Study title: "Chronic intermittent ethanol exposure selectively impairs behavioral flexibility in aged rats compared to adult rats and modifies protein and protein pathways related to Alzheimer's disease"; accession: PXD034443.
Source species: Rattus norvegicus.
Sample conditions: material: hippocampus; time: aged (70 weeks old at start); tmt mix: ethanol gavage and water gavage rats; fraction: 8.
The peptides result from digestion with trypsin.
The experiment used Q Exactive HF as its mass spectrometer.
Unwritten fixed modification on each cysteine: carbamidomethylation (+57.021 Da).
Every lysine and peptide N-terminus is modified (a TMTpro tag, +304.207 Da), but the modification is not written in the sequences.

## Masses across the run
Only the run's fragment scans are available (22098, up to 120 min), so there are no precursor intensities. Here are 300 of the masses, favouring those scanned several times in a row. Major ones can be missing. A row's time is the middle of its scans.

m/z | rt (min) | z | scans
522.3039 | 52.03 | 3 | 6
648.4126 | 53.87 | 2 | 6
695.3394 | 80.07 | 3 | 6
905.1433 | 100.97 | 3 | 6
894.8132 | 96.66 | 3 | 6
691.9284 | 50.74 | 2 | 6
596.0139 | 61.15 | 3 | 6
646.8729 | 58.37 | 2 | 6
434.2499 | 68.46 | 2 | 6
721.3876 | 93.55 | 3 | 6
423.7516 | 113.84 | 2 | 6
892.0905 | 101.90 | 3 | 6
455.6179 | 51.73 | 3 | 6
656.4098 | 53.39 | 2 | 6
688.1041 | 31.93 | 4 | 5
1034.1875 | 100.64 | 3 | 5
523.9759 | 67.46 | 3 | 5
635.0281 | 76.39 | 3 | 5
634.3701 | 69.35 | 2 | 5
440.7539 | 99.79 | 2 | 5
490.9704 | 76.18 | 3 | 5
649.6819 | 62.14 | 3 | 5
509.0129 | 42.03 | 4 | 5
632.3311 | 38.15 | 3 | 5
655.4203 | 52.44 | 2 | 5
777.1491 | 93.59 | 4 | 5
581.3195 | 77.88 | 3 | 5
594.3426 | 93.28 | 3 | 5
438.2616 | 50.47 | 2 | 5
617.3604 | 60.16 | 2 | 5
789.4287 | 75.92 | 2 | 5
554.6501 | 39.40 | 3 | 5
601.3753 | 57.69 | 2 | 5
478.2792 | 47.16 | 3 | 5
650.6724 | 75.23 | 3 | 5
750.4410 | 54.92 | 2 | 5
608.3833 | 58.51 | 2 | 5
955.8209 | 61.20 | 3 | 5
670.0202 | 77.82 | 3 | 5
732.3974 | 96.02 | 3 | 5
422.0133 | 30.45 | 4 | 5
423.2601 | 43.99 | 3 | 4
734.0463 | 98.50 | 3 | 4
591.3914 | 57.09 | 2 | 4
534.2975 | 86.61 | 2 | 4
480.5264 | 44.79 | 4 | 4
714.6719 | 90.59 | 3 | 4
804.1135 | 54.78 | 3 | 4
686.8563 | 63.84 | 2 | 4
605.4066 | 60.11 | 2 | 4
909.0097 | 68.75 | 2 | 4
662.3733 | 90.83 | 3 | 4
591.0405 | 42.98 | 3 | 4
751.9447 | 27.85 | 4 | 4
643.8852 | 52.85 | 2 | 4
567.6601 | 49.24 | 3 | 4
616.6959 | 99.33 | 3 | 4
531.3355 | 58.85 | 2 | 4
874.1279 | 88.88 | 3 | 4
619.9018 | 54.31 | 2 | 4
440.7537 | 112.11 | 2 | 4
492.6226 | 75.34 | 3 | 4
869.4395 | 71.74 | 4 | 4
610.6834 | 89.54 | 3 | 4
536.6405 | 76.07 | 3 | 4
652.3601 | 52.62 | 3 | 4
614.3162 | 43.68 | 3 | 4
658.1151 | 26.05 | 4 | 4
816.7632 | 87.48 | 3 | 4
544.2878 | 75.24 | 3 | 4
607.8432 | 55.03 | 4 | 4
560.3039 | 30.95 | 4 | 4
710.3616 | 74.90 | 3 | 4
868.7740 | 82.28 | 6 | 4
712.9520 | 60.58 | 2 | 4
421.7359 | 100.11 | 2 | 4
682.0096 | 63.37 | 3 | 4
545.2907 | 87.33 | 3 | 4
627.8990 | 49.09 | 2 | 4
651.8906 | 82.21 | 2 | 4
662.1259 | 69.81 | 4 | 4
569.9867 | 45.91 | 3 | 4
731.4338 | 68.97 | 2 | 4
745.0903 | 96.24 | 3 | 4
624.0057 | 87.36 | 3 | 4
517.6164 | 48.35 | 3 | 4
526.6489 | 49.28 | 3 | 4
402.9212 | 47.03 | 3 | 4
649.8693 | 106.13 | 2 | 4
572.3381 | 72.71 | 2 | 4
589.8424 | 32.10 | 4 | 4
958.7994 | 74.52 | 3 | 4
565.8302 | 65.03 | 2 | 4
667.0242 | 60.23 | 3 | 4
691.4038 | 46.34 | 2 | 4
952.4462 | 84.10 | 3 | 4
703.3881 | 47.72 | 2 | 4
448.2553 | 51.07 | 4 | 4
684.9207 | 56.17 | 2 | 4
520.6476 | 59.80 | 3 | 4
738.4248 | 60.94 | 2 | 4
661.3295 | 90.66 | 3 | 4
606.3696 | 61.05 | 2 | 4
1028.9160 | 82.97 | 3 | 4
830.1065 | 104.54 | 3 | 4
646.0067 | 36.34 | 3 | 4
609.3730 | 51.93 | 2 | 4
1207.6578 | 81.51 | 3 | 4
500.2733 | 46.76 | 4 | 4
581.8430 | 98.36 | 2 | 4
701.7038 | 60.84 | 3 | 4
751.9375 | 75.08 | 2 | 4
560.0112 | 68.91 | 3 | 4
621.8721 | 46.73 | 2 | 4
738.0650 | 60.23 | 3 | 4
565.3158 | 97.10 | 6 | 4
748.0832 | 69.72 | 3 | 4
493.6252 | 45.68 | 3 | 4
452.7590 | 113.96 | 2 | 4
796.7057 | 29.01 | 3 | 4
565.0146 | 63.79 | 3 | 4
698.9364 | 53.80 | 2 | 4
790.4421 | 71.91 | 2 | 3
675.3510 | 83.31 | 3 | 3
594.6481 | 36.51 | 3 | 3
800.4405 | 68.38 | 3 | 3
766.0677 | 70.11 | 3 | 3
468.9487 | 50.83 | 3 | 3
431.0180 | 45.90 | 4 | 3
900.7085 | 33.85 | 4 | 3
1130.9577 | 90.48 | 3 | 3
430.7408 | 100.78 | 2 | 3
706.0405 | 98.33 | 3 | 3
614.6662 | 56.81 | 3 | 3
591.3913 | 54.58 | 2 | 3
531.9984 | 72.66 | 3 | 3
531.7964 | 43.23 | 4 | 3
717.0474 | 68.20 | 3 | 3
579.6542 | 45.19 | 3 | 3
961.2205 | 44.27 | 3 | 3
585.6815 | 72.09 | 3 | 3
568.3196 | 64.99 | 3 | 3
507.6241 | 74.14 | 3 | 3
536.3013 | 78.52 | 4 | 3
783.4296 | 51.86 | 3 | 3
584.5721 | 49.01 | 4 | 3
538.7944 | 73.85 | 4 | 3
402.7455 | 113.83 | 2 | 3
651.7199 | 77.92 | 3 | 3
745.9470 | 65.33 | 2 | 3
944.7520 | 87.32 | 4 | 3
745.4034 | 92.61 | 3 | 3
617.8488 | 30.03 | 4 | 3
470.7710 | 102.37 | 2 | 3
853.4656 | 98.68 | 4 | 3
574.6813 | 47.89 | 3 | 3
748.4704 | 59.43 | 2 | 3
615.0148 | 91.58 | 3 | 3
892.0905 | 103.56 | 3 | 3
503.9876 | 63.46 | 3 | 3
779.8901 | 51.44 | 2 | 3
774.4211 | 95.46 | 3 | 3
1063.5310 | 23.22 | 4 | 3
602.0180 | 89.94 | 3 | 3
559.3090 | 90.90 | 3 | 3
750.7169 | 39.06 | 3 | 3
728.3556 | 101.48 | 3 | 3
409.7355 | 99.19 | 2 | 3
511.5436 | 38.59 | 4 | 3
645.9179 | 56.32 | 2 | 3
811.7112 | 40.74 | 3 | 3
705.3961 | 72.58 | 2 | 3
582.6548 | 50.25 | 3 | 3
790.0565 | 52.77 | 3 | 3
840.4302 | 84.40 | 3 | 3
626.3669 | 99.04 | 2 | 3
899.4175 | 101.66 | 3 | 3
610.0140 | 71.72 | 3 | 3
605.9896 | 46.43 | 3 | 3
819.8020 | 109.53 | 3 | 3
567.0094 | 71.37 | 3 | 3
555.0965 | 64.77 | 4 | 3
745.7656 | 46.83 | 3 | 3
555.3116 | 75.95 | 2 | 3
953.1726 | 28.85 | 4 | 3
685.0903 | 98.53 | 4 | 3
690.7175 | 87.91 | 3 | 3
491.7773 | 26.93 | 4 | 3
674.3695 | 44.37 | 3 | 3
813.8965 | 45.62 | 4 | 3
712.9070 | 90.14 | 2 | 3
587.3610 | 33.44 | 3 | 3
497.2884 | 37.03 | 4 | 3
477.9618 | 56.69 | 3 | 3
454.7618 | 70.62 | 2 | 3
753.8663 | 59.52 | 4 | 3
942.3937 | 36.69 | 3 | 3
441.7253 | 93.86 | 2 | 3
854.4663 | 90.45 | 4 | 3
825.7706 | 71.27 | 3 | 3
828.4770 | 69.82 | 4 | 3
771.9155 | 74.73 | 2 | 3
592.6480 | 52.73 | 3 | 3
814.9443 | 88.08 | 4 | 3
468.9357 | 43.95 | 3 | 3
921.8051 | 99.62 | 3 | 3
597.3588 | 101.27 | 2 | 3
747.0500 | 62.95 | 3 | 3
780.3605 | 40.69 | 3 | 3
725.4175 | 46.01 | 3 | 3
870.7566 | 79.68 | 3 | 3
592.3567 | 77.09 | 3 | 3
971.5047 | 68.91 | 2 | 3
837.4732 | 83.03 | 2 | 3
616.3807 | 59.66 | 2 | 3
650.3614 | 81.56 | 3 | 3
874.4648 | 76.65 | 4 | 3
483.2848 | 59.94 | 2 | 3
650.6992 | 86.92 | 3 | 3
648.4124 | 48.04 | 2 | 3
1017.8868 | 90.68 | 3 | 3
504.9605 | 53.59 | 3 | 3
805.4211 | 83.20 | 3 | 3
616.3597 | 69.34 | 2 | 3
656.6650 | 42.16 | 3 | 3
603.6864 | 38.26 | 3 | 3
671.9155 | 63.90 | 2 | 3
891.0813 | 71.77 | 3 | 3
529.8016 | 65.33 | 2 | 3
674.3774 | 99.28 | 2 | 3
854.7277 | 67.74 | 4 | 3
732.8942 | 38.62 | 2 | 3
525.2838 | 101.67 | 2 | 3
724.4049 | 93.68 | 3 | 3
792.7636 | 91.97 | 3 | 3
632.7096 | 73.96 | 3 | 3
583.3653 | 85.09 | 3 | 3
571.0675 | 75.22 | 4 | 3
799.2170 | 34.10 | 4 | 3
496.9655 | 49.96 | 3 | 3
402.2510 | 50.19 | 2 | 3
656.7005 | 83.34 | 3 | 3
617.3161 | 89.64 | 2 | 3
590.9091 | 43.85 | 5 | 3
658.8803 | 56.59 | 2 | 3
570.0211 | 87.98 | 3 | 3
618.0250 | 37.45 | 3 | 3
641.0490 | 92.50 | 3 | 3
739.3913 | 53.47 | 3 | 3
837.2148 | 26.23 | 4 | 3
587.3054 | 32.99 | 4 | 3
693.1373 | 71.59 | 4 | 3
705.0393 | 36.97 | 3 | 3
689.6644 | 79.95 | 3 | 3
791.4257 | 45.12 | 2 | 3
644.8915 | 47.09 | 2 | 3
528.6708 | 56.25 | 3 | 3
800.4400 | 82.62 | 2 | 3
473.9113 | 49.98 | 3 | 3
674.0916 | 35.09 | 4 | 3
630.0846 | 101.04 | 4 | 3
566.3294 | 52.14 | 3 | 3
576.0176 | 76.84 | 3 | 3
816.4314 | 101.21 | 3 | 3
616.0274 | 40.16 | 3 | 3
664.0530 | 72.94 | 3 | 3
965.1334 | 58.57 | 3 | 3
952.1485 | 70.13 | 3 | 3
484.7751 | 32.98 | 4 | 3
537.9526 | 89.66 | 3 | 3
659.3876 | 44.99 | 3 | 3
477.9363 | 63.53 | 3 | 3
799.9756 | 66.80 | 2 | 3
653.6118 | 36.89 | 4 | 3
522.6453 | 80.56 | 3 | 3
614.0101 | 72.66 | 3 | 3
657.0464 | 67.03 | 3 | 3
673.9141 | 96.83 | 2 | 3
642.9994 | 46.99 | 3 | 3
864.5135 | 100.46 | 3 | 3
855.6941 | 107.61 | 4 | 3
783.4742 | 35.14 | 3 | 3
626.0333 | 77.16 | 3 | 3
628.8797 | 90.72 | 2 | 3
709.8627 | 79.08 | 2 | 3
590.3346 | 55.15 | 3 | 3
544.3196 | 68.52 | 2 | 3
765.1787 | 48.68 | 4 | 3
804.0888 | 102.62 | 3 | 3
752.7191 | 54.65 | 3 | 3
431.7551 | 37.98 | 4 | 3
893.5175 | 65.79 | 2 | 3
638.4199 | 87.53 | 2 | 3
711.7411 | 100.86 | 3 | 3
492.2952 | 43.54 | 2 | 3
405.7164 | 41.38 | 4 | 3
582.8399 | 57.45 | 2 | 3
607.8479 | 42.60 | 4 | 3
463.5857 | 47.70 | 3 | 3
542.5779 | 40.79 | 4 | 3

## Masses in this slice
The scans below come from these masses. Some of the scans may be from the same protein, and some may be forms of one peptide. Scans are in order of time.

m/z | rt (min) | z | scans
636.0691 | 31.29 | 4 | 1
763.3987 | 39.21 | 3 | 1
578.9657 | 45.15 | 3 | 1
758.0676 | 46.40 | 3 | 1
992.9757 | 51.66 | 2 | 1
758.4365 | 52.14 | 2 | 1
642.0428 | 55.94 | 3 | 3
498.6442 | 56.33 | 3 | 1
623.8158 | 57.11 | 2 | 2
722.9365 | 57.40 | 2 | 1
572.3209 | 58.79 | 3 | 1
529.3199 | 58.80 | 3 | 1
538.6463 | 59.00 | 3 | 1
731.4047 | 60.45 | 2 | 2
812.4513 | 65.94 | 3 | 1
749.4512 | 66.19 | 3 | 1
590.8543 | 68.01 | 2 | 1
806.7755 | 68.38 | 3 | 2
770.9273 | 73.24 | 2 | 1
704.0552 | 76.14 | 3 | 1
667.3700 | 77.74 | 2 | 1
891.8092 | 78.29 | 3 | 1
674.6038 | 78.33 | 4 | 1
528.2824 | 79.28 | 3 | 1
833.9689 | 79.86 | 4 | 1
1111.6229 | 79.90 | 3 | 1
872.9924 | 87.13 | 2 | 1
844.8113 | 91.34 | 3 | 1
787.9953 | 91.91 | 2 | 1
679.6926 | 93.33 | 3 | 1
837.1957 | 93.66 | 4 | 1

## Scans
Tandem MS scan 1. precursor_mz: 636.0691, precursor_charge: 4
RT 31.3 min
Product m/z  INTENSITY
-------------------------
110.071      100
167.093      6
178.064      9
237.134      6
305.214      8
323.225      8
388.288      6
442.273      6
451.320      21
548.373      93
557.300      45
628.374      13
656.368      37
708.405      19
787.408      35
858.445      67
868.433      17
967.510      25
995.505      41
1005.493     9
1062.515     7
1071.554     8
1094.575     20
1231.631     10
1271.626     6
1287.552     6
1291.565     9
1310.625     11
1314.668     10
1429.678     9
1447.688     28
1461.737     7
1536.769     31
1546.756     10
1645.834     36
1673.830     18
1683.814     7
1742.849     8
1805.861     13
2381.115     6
Proposed peptides:
  HDVMAHVHTFGHCCPK (99%)
Source protein: Adenylosuccinate lyase (Adsl, A6HSY1)
Explained peaks:
110.071,imm H
237.134,internal-HV
305.214,whole tag
442.273,b1
451.320,y1
548.373,y2
557.300,b2
628.374,a3
656.368,b3
708.405,y3
787.408,b4
858.445,b5
868.433,y4
967.510,a6
995.505,b6
1005.493,y5
1062.515,y6
1094.575,b7
1231.631,b8
1310.625,y8
1314.668,b9-H2O
1429.678,y9-H2O
1447.688,y9
1461.737,b10-H2O
1536.769,b11
1546.756,y10
1645.834,a12
1673.830,b12
1683.814,y11

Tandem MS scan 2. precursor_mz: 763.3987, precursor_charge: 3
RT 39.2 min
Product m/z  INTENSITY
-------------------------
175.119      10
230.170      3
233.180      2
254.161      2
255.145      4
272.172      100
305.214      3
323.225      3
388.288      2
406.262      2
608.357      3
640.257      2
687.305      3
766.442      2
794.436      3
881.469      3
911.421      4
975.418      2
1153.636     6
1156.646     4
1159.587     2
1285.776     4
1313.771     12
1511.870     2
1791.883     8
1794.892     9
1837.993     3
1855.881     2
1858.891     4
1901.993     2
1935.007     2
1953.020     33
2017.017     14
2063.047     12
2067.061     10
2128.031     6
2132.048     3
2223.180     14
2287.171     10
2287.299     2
Proposed peptides:
  TTTWSKPTM(+15.99)QDDPR (99%)
Source protein: E3 ubiquitin-protein ligase NEDD4 (Nedd4, Q62940)
Explained peaks:
175.119,y1
254.161,y2-H2O
255.145,y2-NH3
272.172,y2
305.214,whole tag
406.262,b1
608.357,b3
766.442,a4
794.436,b4
881.469,b5
911.421,y8-CH4SO
975.418,y8
1285.776,a6
1313.771,b6
1511.870,b8
1837.993,b11-CH4SO
1901.993,b11
1953.020,b12-CH4SO
2017.017,b12

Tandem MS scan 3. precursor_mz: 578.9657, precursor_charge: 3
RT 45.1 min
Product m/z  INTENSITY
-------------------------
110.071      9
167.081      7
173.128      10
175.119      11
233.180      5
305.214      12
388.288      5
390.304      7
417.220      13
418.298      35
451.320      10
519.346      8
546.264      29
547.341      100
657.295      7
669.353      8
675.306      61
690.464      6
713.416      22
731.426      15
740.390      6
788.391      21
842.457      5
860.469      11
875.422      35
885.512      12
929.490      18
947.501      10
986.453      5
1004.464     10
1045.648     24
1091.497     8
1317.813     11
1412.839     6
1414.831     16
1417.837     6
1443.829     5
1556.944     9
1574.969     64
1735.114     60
Proposed peptides:
  LEPSESLEENQR (99%)
Source protein: Neurofibromin (Nf1, P97526)
Explained peaks:
175.119,y1
305.214,whole tag
390.304,a1
417.220,y3
418.298,b1
519.346,a2
546.264,y4
547.341,b2
657.295,y5-H2O
675.306,y5
713.416,b4-H2O
731.426,b4
788.391,y6
842.457,b5-H2O
860.469,b5
875.422,y7
929.490,b6-H2O
947.501,b6
986.453,y8-H2O
1004.464,y8
1091.497,y9

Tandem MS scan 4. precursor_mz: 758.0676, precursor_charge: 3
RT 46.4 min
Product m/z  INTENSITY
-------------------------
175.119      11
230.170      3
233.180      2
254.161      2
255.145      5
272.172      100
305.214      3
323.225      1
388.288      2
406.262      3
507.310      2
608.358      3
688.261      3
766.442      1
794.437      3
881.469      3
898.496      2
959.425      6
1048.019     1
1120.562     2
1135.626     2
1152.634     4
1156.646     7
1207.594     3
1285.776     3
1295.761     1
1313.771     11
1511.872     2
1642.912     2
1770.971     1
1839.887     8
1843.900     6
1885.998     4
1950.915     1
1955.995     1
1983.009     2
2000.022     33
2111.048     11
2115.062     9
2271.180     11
Against scan 2, the neutral mass is about 15.99 Da lighter. Shared peaks include scan 2's b1, b3, b4, b5, b6, b8, y1 and y2. Shifted by that mass: that scan's b11 to 1885.998, y8 to 959.425.
Proposed peptides:
  TTTWSKPTMQDDPR (99%)
Source protein: E3 ubiquitin-protein ligase NEDD4 (Nedd4, Q62940)
Explained peaks:
175.119,y1
254.161,y2-H2O
255.145,y2-NH3
272.172,y2
305.214,whole tag
406.262,b1
507.310,b2
608.358,b3
688.261,internal-PTMQDD
766.442,a4
794.437,b4
881.469,b5
959.425,y8
1285.776,a6
1295.761,b6-H2O
1313.771,b6
1511.872,b8
1642.912,b9
1770.971,b10
1885.998,b11
1983.009,b12-H2O

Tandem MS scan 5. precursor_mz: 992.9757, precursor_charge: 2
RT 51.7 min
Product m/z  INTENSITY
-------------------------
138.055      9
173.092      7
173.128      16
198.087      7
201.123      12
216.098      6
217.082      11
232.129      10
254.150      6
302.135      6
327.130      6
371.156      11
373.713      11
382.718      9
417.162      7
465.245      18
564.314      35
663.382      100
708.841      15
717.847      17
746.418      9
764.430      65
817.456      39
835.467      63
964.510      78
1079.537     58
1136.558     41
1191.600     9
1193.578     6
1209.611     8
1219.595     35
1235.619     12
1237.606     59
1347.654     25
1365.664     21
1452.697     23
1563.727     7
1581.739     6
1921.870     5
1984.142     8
Proposed peptides:
  CVVTAEDGTQSEATVN (99%)
Source protein: Neural cell adhesion molecule 1 (Ncam1, P13596)
Explained peaks:
173.092,internal-TA
173.128,internal-VT-CO
198.087,internal-QS-H2O
201.123,internal-VT
216.098,internal-QS
217.082,internal-SE
232.129,y2
302.135,internal-TAE
417.162,internal-TAED
465.245,b1
564.314,b2
663.382,b3
746.418,b4-H2O
764.430,b4
817.456,b5-H2O
835.467,b5
964.510,b6
1079.537,b7
1136.558,b8
1209.611,a9
1219.595,b9-H2O
1237.606,b9
1347.654,b10-H2O
1365.664,b10
1452.697,b11
1563.727,b12-H2O
1581.739,b12

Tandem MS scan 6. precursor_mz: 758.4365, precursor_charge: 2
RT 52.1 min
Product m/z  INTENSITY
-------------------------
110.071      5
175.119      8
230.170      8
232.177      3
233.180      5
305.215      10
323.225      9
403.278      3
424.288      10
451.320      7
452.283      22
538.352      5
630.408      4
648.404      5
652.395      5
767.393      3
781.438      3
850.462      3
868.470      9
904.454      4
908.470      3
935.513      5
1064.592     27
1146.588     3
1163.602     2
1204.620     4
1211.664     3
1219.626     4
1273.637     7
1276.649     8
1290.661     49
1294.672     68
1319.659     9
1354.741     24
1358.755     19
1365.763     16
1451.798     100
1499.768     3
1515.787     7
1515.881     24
Proposed peptides:
  FPVSENSK (99%)
Source protein: Nicotinamide phosphoribosyltransferase (Nampt, Q80Z29)
Explained peaks:
305.215,whole tag
424.288,a1
451.320,y1
452.283,b1
538.352,y2
648.404,b3
652.395,y3
781.438,y4
850.462,y5-H2O
868.470,y5
1064.592,y7

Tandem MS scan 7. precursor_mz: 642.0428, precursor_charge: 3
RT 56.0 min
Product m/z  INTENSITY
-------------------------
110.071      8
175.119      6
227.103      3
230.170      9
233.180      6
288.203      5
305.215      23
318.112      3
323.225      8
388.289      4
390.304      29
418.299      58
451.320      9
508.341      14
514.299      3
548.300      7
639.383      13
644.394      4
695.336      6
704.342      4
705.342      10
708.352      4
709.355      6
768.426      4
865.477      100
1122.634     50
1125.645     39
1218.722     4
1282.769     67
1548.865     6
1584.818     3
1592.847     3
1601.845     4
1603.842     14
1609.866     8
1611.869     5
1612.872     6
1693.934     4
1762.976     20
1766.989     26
Proposed peptides:
  ALASEW(+15.99)KPEIR (35%)
Source protein: Neural cell adhesion molecule 1 (Ncam1, P13596), if the peptide is right
Explained peaks:
175.119,y1
288.203,y2
305.215,whole tag
514.299,y4
1548.865,y10

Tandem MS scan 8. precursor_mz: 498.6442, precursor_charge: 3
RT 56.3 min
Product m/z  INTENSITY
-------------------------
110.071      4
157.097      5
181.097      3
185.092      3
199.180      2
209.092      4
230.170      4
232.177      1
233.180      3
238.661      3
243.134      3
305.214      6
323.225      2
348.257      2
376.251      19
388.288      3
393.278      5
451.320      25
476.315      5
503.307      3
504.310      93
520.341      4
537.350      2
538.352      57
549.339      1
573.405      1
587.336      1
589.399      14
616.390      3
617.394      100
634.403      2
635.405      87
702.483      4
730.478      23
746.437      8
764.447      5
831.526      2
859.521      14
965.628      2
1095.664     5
Proposed peptides:
  AQLLEPSK (99%)
Source protein: Developmentally-regulated GTP-binding protein 2 (Drg2, A6HF46)
Explained peaks:
157.097,internal-PS-CO
185.092,internal-PS
243.134,internal-LE
305.214,whole tag
348.257,a1
376.251,b1
451.320,y1
476.315,a2
504.310,b2
520.341,y2-H2O
538.352,y2
589.399,a3
617.394,b3
635.405,y3
702.483,a4
730.478,b4
746.437,y4-H2O
764.447,y4
831.526,a5
859.521,b5

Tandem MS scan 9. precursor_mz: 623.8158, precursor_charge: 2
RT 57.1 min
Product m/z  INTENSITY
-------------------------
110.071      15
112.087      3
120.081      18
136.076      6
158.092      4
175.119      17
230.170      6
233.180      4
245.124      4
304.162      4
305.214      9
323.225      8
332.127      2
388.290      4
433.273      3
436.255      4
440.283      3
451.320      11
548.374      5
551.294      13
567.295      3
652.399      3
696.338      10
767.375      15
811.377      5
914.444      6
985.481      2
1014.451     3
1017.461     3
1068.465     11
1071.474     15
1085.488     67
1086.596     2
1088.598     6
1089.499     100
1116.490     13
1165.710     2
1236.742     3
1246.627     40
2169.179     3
Proposed peptides:
  MMEAFASR (99%)
Source protein: Cytohesin-3 (Cyth3, P97696)
Explained peaks:
112.087,imm R-NH3
120.081,imm F
158.092,y1-NH3
175.119,y1
245.124,y2-NH3
305.214,whole tag
332.127,internal-MEA
436.255,b1
551.294,y5
567.295,b2
696.338,b3
767.375,b4
811.377,y7
914.444,b5
985.481,b6
1246.627,precursor

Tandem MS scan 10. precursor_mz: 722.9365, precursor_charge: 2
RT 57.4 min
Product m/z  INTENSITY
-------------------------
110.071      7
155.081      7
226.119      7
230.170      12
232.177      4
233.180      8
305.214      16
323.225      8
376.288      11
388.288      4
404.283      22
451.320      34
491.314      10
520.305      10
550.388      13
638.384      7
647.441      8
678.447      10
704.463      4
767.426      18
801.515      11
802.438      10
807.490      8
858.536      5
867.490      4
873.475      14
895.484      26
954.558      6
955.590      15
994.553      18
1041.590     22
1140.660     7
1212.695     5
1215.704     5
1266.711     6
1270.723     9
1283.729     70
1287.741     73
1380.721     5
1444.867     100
Proposed peptides:
  VSFEQVK (99%)
Source protein: Mitogen-activated protein kinase kinase kinase 4 (Map3k4, A0A8I5ZUS1)
Explained peaks:
305.214,whole tag
376.288,a1
404.283,b1
451.320,y1
491.314,b2
550.388,y2
638.384,b3
678.447,y3
767.426,b4
807.490,y4
867.490,a5
895.484,b5
954.558,y5
994.553,b6
1041.590,y6
1444.867,precursor
Apparently also in the isolation window: GGTPGQAPGALPGPGPVK/3 at m/z 722.76, with b3 520.305, y3 647.441, y4 704.463, y5 801.515, b6 802.438, y6 858.536, b7 873.475, y7 955.590

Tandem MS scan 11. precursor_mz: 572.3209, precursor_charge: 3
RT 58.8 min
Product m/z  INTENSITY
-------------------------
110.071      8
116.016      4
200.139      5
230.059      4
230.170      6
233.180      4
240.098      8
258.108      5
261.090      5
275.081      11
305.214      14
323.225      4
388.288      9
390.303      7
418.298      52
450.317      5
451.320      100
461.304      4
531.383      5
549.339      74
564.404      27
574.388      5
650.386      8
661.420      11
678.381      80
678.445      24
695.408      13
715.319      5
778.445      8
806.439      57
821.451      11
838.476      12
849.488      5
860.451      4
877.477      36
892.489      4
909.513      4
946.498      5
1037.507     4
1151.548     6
Proposed peptides:
  LMEQACNIK (99%)
Source protein: RAB GTPase activating protein 1-like (Rabgap1l, A0A8I6AXS5)
Explained peaks:
240.098,internal-EQ-H2O
258.108,internal-EQ
261.090,internal-ME
275.081,internal-CN
305.214,whole tag
390.303,a1
418.298,b1
451.320,y1
549.339,b2
564.404,y2
650.386,a3
661.420,y3-NH3
678.381,b3
678.445,y3
778.445,a4
806.439,b4
821.451,y4-NH3
838.476,y4
860.451,b5-NH3
877.477,b5
892.489,y5-NH3
909.513,y5
1037.507,b6
1151.548,b7

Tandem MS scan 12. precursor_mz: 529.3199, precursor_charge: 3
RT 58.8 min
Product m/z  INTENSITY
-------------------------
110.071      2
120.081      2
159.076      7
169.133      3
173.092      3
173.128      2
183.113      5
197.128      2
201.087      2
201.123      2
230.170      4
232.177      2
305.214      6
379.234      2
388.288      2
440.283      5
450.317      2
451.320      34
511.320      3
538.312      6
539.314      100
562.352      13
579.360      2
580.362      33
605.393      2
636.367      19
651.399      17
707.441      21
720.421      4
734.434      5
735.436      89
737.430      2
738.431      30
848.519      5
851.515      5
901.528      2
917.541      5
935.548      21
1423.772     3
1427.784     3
Proposed peptides:
  MISVLGTEK (98%)
Source protein: Calsequestrin (Casq2, F1M944)
Explained peaks:
159.076,internal-GT
173.128,internal-IS-CO
183.113,internal-IS-H2O
201.123,internal-IS
305.214,whole tag
451.320,y1
562.352,y2-H2O
580.362,y2
636.367,b3
707.441,a4
720.421,y4-H2O
735.436,b4
738.431,y4
848.519,b5
851.515,y5

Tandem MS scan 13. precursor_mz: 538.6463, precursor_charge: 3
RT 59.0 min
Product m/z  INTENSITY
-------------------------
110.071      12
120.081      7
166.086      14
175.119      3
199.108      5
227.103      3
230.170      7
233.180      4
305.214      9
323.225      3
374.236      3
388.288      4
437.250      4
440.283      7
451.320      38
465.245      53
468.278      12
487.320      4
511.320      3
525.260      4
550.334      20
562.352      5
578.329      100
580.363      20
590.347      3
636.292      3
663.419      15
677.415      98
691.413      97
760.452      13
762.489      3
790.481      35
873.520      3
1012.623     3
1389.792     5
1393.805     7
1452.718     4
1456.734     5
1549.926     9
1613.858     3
Proposed peptides:
  CIIVM(+15.99)PEK (99%)
Source protein: Cystathionine beta-synthase (Cbs, P32232)
Explained peaks:
199.108,internal-PE-CO
227.103,internal-PE
305.214,whole tag
437.250,a1
451.320,y1
465.245,b1
550.334,a2
562.352,y2-H2O
578.329,b2
580.363,y2
663.419,a3
677.415,y3
691.413,b3
760.452,y4-CH4SO
762.489,a4
790.481,b4
873.520,b5-CH4SO

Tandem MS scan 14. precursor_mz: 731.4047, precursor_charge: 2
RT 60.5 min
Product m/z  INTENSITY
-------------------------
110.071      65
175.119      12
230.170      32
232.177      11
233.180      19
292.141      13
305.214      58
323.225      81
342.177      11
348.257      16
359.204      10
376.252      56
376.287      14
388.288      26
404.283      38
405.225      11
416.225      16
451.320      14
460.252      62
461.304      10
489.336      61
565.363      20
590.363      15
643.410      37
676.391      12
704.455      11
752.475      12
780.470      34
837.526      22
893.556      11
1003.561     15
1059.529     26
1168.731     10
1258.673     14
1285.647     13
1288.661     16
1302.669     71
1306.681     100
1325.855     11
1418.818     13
Proposed peptides:
  VWISPDTPSR (90%)
Source protein: Cystathionine beta-synthase (Cbs, P32232)
Explained peaks:
175.119,y1
305.214,whole tag
342.177,y3-NH3
359.204,y3
376.287,a1
404.283,b1
460.252,y4
590.363,b2

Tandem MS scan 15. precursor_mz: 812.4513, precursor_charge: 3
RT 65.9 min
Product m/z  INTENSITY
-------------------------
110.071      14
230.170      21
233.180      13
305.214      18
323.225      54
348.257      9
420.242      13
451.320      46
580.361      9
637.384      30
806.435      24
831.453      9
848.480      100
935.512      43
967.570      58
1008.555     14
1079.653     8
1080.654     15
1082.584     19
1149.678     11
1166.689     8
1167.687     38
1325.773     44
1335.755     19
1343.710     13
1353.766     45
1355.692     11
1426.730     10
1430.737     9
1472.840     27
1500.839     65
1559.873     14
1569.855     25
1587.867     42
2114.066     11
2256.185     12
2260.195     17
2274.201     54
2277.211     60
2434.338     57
Proposed peptides:
  DKDISWFSPNGEK (99%)
Source protein: Neural cell adhesion molecule 1 (Ncam1, P13596)
Explained peaks:
305.214,whole tag
420.242,b1
451.320,y1
580.361,y2
637.384,y3
831.453,y5-NH3
848.480,y5
935.512,y6
967.570,b3
1008.555,y12^2
1080.654,b4
1082.584,y7
1149.678,b5-H2O
1167.687,b5
1325.773,a6
1335.755,b6-H2O
1353.766,b6
1355.692,y9
1472.840,a7
1500.839,b7
1559.873,a8
1569.855,b8-H2O
1587.867,b8

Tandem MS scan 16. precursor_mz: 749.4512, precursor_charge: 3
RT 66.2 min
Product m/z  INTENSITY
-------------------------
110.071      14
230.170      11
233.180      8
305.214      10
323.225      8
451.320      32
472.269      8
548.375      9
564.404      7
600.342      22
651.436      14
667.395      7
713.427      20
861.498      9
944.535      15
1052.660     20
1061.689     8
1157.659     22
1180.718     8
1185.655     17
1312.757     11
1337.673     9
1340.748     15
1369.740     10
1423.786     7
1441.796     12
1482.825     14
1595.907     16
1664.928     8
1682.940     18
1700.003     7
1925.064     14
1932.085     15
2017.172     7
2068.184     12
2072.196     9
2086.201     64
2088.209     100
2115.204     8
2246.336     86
Proposed peptides:
  LEQRPAGEPSLLSIK (99%)
Source protein: Mitogen-activated protein kinase kinase kinase 4 (Map3k4, A0A8I5ZUS1)
Explained peaks:
305.214,whole tag
451.320,y1
564.404,y2
651.436,y3
1061.689,y7
1157.659,a8
1185.655,b8
1369.740,b10
1482.825,b11
1595.907,b12
1664.928,b13-H2O
1682.940,b13
1700.003,y13
2246.336,precursor

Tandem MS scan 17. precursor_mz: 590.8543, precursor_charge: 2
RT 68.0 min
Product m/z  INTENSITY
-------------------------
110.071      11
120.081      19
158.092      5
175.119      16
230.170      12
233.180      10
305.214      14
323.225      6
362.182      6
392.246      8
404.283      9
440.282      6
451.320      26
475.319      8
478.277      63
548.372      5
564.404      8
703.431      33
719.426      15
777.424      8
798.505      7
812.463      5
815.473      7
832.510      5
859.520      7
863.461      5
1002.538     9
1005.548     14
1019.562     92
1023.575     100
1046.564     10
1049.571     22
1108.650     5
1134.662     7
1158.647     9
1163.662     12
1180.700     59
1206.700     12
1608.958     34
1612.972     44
Proposed peptides:
  VAIDVGFR (99%)
Source protein: Aldo-keto reductase family 1 member C15 (Akr1c15, D3ZF77)
Explained peaks:
120.081,imm F
158.092,y1-NH3
175.119,y1
305.214,whole tag
362.182,y3-NH3
404.283,b1
475.319,b2
478.277,y4
703.431,b4
777.424,y7
859.520,b6
1180.700,precursor

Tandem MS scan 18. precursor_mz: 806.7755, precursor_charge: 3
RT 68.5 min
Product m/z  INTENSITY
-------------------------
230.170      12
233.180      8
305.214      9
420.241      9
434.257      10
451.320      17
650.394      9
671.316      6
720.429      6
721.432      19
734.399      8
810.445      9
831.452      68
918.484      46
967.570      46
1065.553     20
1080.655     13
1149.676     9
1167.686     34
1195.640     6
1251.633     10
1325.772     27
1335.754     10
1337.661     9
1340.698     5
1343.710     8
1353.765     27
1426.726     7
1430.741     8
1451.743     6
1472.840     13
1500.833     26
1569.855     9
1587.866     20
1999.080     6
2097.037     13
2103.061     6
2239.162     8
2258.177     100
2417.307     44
Relative to scan 15, this peptide measures about 17.03 Da lighter. Recurring here: that scan's b1, b3, b4, b5, b6, b7, b8 and y1. Shifted by that mass: that scan's y5 to 831.452, y6 to 918.484, y7 to 1065.553.
Proposed peptides:
  DKDISWFSPN(-17.03)GEK (70%)
Source protein: Neural cell adhesion molecule 1 (Ncam1, P13596), if the peptide is right
Explained peaks:
305.214,whole tag
420.241,b1
451.320,y1
734.399,y4
831.452,y5
918.484,y6
967.570,b3
1065.553,y7
1080.655,b4
1149.676,b5-H2O
1167.686,b5
1251.633,y8
1325.772,a6
1335.754,b6-H2O
1353.765,b6
1451.743,y10
1472.840,a7
1500.833,b7
1569.855,b8-H2O
1587.866,b8
1999.080,y12

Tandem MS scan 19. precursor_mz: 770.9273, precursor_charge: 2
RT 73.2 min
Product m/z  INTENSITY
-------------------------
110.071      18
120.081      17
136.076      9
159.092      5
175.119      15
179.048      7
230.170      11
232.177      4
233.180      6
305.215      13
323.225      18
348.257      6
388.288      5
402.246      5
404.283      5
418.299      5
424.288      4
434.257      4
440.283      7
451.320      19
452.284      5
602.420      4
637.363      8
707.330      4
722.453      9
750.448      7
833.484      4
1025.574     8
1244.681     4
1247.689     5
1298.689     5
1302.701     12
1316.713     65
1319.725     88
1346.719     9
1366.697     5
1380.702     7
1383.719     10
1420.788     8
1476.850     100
Proposed peptides:
  FGQIM(+15.99)IENLR (90%)
Source protein: Leucine carboxyl methyltransferase 1 (Lcmt1, Q6P4Z6)
Explained peaks:
120.081,imm F
175.119,y1
305.215,whole tag
402.246,y3
424.288,a1
452.284,b1
637.363,b3
722.453,a4
750.448,b4
833.484,b5-CH4SO
1025.574,y9-CH4SO

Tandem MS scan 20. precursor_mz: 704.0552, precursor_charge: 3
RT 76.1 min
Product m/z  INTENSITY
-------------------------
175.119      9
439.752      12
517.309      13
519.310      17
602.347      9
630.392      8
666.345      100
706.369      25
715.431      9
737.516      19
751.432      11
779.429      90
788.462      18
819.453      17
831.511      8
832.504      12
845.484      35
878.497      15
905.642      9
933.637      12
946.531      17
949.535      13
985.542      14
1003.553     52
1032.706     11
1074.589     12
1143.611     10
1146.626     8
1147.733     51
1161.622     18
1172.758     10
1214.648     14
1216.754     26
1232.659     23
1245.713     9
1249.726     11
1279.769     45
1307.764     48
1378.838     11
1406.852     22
Proposed peptides:
  VDM(+15.99)LVASAGTGGTITGIAR (99%)
Source protein: Cystathionine beta-synthase (Cbs, P32232)
Explained peaks:
175.119,y1
517.309,y5
519.310,b2
602.347,b3-CH4SO
630.392,y6
666.345,b3
715.431,b4-CH4SO
751.432,a4
779.429,b4
788.462,y8
845.484,y9
878.497,b5
946.531,y10
949.535,b6
985.542,y11-H2O
1003.553,y11
1074.589,y12
1143.611,y13-H2O
1161.622,y13
1214.648,y14-H2O
1232.659,y14

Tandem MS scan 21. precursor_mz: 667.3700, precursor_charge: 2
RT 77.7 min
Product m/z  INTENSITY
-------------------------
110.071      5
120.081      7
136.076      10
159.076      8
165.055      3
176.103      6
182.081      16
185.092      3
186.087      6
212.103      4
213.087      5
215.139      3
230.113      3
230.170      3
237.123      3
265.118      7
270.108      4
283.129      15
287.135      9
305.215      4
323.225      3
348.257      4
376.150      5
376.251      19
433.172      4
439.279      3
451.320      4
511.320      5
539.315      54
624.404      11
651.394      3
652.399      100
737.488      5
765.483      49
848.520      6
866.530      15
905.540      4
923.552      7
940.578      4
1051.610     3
Proposed peptides:
  AYIITGQTY (99%)
Source protein: Adenylosuccinate lyase (Adsl, A6HSY1)
Explained peaks:
136.076,imm Y
159.076,internal-TG
182.081,y1
186.087,internal-GQ
212.103,internal-QT-H2O
215.139,internal-IT
230.113,internal-QT
265.118,y2-H2O
283.129,y2
287.135,internal-TGQ
305.215,whole tag
348.257,a1
376.251,b1
511.320,a2
539.315,b2
624.404,a3
652.399,b3
737.488,a4
765.483,b4
848.520,b5-H2O
866.530,b5
905.540,b6-H2O
923.552,b6
1051.610,b7

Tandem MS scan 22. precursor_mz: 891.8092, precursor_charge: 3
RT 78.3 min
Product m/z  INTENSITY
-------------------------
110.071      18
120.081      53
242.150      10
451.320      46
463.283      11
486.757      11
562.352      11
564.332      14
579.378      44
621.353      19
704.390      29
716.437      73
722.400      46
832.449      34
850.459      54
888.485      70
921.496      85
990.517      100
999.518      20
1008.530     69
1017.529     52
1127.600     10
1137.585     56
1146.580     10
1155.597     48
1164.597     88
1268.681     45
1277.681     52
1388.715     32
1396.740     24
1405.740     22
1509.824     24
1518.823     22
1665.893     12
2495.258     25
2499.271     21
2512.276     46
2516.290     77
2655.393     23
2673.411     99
Proposed peptides:
  GTTGTQASFLQLFEGDHQK (99%)
Source protein: Adenylosuccinate lyase (Adsl, A6HSY1)
Explained peaks:
110.071,imm H
120.081,imm F
242.150,internal-LQ
451.320,y1
463.283,b2
562.352,y2-NH3
564.332,b3
579.378,y2
621.353,b4
704.390,b5-H2O
716.437,y3
722.400,b5
832.449,b6-H2O
850.459,b6
888.485,y5
921.496,b7
990.517,b8-H2O
999.518,y6-H2O
1008.530,b8
1017.529,y6
1127.600,a9
1137.585,b9-H2O
1146.580,y7-H2O
1155.597,b9
1164.597,y7
1268.681,b10
1277.681,y8
1388.715,y9-NH3
1396.740,b11
1405.740,y9
1509.824,b12
1518.823,y10
1665.893,y11
2673.411,precursor

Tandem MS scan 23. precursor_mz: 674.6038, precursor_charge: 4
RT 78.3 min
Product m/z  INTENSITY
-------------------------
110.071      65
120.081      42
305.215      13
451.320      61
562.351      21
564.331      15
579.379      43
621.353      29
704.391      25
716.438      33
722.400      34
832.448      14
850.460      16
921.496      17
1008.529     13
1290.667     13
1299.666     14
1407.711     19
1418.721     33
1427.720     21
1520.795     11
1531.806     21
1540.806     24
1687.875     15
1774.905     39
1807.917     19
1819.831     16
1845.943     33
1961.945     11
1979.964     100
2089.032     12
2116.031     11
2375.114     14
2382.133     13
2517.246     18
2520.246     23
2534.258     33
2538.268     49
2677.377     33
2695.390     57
Compared with scan 22, this peptide measures about 21.98 Da heavier. The peaks in common include scan 22's b4, b5, b6, b7, b8, y1, y2 and y3. Shifted by that mass: that scan's y8 to 1299.666, y9 to 1427.720, y10 to 1540.806, y11 to 1687.875.
Proposed peptides:
  GTTGTQASFLQLFEGDHQK and a sodium ion in place of a proton (+21.982 Da), position not fixed by the fragments (90%)
Source protein: Adenylosuccinate lyase (Adsl, A6HSY1)
Explained peaks:
110.071,imm H
120.081,imm F
305.215,whole tag
451.320,y1
562.351,y2-NH3
564.331,b3
579.379,y2
621.353,b4
704.391,b5-H2O
716.438,y3
722.400,b5
832.448,b6-H2O
850.460,b6
921.496,b7
1008.529,b8
1299.666,y8
1427.720,y9
1540.806,y10
1687.875,y11
1774.905,y12
1807.917,b14
1845.943,y13
1961.945,b16-H2O
1979.964,b16
2695.390,precursor

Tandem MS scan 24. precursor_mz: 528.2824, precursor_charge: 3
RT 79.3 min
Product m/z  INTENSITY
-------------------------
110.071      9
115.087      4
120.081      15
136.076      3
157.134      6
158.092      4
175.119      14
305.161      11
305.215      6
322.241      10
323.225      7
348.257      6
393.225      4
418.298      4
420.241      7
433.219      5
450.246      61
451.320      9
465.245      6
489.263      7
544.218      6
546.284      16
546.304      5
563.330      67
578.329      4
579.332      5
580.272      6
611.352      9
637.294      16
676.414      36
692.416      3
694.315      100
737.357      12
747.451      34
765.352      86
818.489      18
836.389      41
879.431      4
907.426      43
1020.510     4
Proposed peptides:
  DCGGAAAILGAFR (99%)
Source protein: Aminopeptidase-like 1 (Npepl1, A0A8I5Y6D5)
Explained peaks:
120.081,imm F
158.092,y1-NH3
175.119,y1
305.161,y2-NH3
305.215,whole tag
393.225,y3
420.241,b1
433.219,y4-NH3
450.246,y4
546.304,y5-NH3
563.330,y5
580.272,b2
637.294,b3
676.414,y6
694.315,b4
737.357,a5
747.451,y7
765.352,b5
818.489,y8
836.389,b6
879.431,a7
907.426,b7
1020.510,b8

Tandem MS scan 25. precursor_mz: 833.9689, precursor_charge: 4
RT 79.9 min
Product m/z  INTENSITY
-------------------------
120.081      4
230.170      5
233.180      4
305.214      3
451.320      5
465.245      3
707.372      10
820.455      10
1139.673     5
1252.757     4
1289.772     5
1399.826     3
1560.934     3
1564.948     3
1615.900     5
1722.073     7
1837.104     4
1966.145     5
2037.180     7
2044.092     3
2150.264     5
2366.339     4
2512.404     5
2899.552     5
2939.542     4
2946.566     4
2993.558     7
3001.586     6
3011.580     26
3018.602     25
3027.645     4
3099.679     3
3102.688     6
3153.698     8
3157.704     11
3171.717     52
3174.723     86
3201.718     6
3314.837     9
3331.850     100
Proposed peptides:
  CLELFSELAEDKENYKK (90%)
Source protein: Heat shock protein HSP 90-beta (Hsp90ab1, P34058)
Explained peaks:
120.081,imm F
305.214,whole tag
451.320,y1
465.245,b1
707.372,b3
820.455,b4
1289.772,y5
1722.073,y6
1837.104,y7
1966.145,y8
2037.180,y9
2044.092,b12
2150.264,y10
2366.339,y12

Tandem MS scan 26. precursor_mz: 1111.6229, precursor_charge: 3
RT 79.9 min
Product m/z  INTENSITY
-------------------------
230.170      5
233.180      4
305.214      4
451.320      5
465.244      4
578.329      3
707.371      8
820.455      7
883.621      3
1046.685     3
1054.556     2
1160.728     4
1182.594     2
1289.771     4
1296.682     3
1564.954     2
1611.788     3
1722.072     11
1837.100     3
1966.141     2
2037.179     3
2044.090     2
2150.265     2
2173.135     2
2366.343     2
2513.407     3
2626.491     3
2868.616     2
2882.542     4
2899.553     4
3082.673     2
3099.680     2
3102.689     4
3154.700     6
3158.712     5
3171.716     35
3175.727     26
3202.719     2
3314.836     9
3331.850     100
Same neutral mass as scan 25, at another charge and at about the same time. Shared peaks include that scan's y1, y5, y6, y7, y8, y9, y10 and y12.
Proposed peptides:
  CLELFSELAEDKENYKK (99%)
Source protein: Heat shock protein HSP 90-beta (Hsp90ab1, P34058)
Explained peaks:
305.214,whole tag
451.320,y1
465.244,b1
578.329,b2
707.371,b3
820.455,b4
883.621,y2
1046.685,y3
1054.556,b6
1160.728,y4
1289.771,y5
1296.682,b8
1611.788,b11
1722.072,y6
1837.100,y7
1966.141,y8
2037.179,y9
2044.090,b12
2150.265,y10
2173.135,b13
2366.343,y12
2513.407,y13
2626.491,y14
2868.616,y16
2882.542,b16

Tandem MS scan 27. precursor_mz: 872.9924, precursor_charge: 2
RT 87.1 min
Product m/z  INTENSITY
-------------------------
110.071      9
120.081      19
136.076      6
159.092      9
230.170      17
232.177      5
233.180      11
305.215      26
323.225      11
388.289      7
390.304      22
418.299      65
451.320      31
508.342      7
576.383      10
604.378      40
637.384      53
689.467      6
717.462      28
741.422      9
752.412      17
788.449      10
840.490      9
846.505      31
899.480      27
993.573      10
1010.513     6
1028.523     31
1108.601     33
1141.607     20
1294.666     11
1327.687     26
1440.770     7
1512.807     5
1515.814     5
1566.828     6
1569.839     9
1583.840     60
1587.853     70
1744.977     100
Proposed peptides:
  LWIEFDGEK (99%)
Source protein: E3 ubiquitin-protein ligase NEDD4 (Nedd4, Q62940)
Explained peaks:
120.081,imm F
159.092,imm W
305.215,whole tag
390.304,a1
418.299,b1
451.320,y1
576.383,a2
604.378,b2
637.384,y3
689.467,a3
717.462,b3
752.412,y4
846.505,b4
899.480,y5
993.573,b5
1010.513,y6-H2O
1028.523,y6
1108.601,b6
1141.607,y7
1294.666,b8
1327.687,y8
1744.977,precursor

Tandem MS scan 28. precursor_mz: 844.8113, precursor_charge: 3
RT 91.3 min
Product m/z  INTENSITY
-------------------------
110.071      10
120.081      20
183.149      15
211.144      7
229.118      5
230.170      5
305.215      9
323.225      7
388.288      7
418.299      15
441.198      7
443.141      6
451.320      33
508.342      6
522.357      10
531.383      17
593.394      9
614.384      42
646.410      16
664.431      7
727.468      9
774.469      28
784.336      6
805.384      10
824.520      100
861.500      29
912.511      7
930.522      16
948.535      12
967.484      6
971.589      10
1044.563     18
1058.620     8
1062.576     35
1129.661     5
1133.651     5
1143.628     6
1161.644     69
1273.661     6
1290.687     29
Proposed peptides:
  IIDQSSNVEIASFPIYK (99%)
Source protein: RAB GTPase activating protein 1-like (Rabgap1l, A0A8I6AXS5)
Explained peaks:
120.081,imm F
183.149,internal-PI-CO
211.144,internal-PI
229.118,internal-ID
305.215,whole tag
418.299,b1
451.320,y1
531.383,b2
614.384,y2
646.410,b3
727.468,y3
774.469,b4
824.520,y4
861.500,b5
930.522,b6-H2O
948.535,b6
971.589,y5
1044.563,b7-H2O
1058.620,y6
1062.576,b7
1129.661,y7
1133.651,a8
1143.628,b8-H2O
1161.644,b8
1273.661,b9-NH3
1290.687,b9

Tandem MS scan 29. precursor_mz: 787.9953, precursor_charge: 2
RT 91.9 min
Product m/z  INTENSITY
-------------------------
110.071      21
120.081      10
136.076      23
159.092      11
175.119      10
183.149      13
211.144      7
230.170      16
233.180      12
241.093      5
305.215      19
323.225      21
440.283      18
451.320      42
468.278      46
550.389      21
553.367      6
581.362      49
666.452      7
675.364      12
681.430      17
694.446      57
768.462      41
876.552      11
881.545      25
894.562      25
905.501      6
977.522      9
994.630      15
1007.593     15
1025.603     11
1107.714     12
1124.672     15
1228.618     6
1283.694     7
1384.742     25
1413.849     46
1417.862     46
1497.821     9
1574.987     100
Proposed peptides:
  YLLLSMVK (99%)
Source protein: Neurofibromin (Nf1, P97526)
Explained peaks:
136.076,imm Y
305.215,whole tag
440.283,a1
451.320,y1
468.278,b1
550.389,y2
553.367,a2
581.362,b2
666.452,a3
681.430,y3
694.446,b3
768.462,y4
876.552,b5-H2O
881.545,y5
894.562,b5
994.630,y6
1007.593,b6-H2O
1025.603,b6
1107.714,y7
1124.672,b7
1574.987,precursor

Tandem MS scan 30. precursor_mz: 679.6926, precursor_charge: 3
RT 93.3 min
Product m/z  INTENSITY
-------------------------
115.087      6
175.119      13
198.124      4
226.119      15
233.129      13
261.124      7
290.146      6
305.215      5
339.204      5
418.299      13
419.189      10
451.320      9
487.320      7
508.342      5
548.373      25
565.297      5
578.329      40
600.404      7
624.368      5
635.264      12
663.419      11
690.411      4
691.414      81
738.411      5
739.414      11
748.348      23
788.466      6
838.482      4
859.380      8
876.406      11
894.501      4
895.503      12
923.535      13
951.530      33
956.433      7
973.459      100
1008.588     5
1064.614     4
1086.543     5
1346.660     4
Proposed peptides:
  LCLPYIPQLTDEDR (99%)
Source protein: EFR3 homolog B (Efr3b, A0A8I5ZM57)
Explained peaks:
175.119,y1
198.124,internal-PQ-CO
226.119,internal-PQ
233.129,internal-PY-CO
261.124,internal-PY
290.146,y2
305.215,whole tag
339.204,internal-IPQ
418.299,b1
419.189,y3
578.329,b2
635.264,y5
663.419,a3
691.414,b3
748.348,y6
788.466,b4
859.380,y7-NH3
876.406,y7
923.535,a5
951.530,b5
956.433,y8-NH3
973.459,y8
1064.614,b6
1086.543,y9
1346.660,y11

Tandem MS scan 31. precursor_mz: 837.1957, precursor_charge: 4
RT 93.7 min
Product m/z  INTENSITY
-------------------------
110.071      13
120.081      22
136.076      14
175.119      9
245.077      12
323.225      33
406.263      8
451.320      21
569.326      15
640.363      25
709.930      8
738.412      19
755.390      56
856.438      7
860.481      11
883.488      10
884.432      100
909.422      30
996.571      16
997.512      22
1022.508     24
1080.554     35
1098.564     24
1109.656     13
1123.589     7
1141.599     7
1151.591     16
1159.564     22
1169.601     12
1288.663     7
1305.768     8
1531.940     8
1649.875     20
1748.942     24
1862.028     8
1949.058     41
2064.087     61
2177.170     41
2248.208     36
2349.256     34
Proposed peptides: no reliable match

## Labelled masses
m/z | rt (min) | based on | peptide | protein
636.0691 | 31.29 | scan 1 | HDVMAHVHTFGHCCPK | Adsl
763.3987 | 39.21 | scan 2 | TTTWSKPTM(+15.99)QDDPR | Nedd4
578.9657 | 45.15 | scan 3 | LEPSESLEENQR | Nf1
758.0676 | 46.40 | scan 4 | TTTWSKPTMQDDPR | Nedd4
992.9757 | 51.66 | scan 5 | CVVTAEDGTQSEATVN | Ncam1
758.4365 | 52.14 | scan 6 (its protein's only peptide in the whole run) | FPVSENSK | Nampt (rests on one peptide)
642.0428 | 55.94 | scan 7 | ALASEW(+15.99)KPEIR (only a guess) | Ncam1, if the peptide is right
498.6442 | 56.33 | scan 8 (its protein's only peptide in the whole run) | AQLLEPSK | Drg2 (rests on one peptide)
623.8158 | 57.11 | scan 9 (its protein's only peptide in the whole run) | MMEAFASR | Cyth3 (rests on one peptide)
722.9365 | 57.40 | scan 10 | VSFEQVK | Map3k4
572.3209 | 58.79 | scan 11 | LMEQACNIK | Rabgap1l
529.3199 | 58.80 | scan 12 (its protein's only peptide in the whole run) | MISVLGTEK | Casq2 (rests on one peptide)
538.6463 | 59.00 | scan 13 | CIIVM(+15.99)PEK | Cbs
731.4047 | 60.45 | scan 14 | VWISPDTPSR | Cbs
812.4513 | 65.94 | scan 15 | DKDISWFSPNGEK | Ncam1
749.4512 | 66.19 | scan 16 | LEQRPAGEPSLLSIK | Map3k4
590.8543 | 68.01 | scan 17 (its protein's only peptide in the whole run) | VAIDVGFR | Akr1c15 (rests on one peptide)
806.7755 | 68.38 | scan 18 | DKDISWFSPN(-17.03)GEK (uncertain) | Ncam1, if the peptide is right
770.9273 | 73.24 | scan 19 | FGQIM(+15.99)IENLR | Lcmt1
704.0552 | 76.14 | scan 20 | VDM(+15.99)LVASAGTGGTITGIAR | Cbs
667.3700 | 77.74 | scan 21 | AYIITGQTY | Adsl
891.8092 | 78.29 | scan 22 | GTTGTQASFLQLFEGDHQK | Adsl
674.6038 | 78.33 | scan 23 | GTTGTQASFLQLFEGDHQK and a sodium ion in place of a proton (+21.982 Da), position not fixed by the fragments | Adsl
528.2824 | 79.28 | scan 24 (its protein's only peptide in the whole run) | DCGGAAAILGAFR | Npepl1 (rests on one peptide)
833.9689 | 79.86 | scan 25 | CLELFSELAEDKENYKK | Hsp90ab1
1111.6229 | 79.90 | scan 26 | CLELFSELAEDKENYKK | Hsp90ab1
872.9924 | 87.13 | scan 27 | LWIEFDGEK | Nedd4
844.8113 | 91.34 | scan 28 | IIDQSSNVEIASFPIYK | Rabgap1l
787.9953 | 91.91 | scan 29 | YLLLSMVK | Nf1
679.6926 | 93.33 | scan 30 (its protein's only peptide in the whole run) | LCLPYIPQLTDEDR | Efr3b (rests on one peptide)
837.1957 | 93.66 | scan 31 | unknown | -

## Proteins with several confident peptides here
- Scans 1, 21, 22 and 23: 3 peptides of Adenylosuccinate lyase (Adsl, A6HSY1). These scans cover residues 86-101, 200-218 and 235-243 of its 484 residues.
- Scans 2, 4 and 27: 2 peptides of E3 ubiquitin-protein ligase NEDD4 (Nedd4, Q62940). These scans cover residues 427-440 and 559-567 of its 887 residues.
- Scans 3 and 29: 2 peptides of Neurofibromin (Nf1, P97526). These scans cover residues 491-498 and 1328-1339 of its 2820 residues.
- Scans 5 and 15: 2 peptides of Neural cell adhesion molecule 1 (Ncam1, P13596). These scans cover residues 49-61 and 96-111 of its 858 residues. Scans 7 and 18 may belong here too.
- Scans 10 and 16: 2 peptides of Mitogen-activated protein kinase kinase kinase 4 (Map3k4, A0A8I5ZUS1). These scans cover residues 342-348 and 626-640 of its 1619 residues.
- Scans 11 and 28: 2 peptides of RAB GTPase activating protein 1-like (Rabgap1l, A0A8I6AXS5). These scans cover residues 182-198 and 772-780 of its 1051 residues.
- Scans 13, 14 and 20: 3 peptides of Cystathionine beta-synthase (Cbs, P32232). These scans cover residues 39-48, 162-169 and 245-263 of its 561 residues.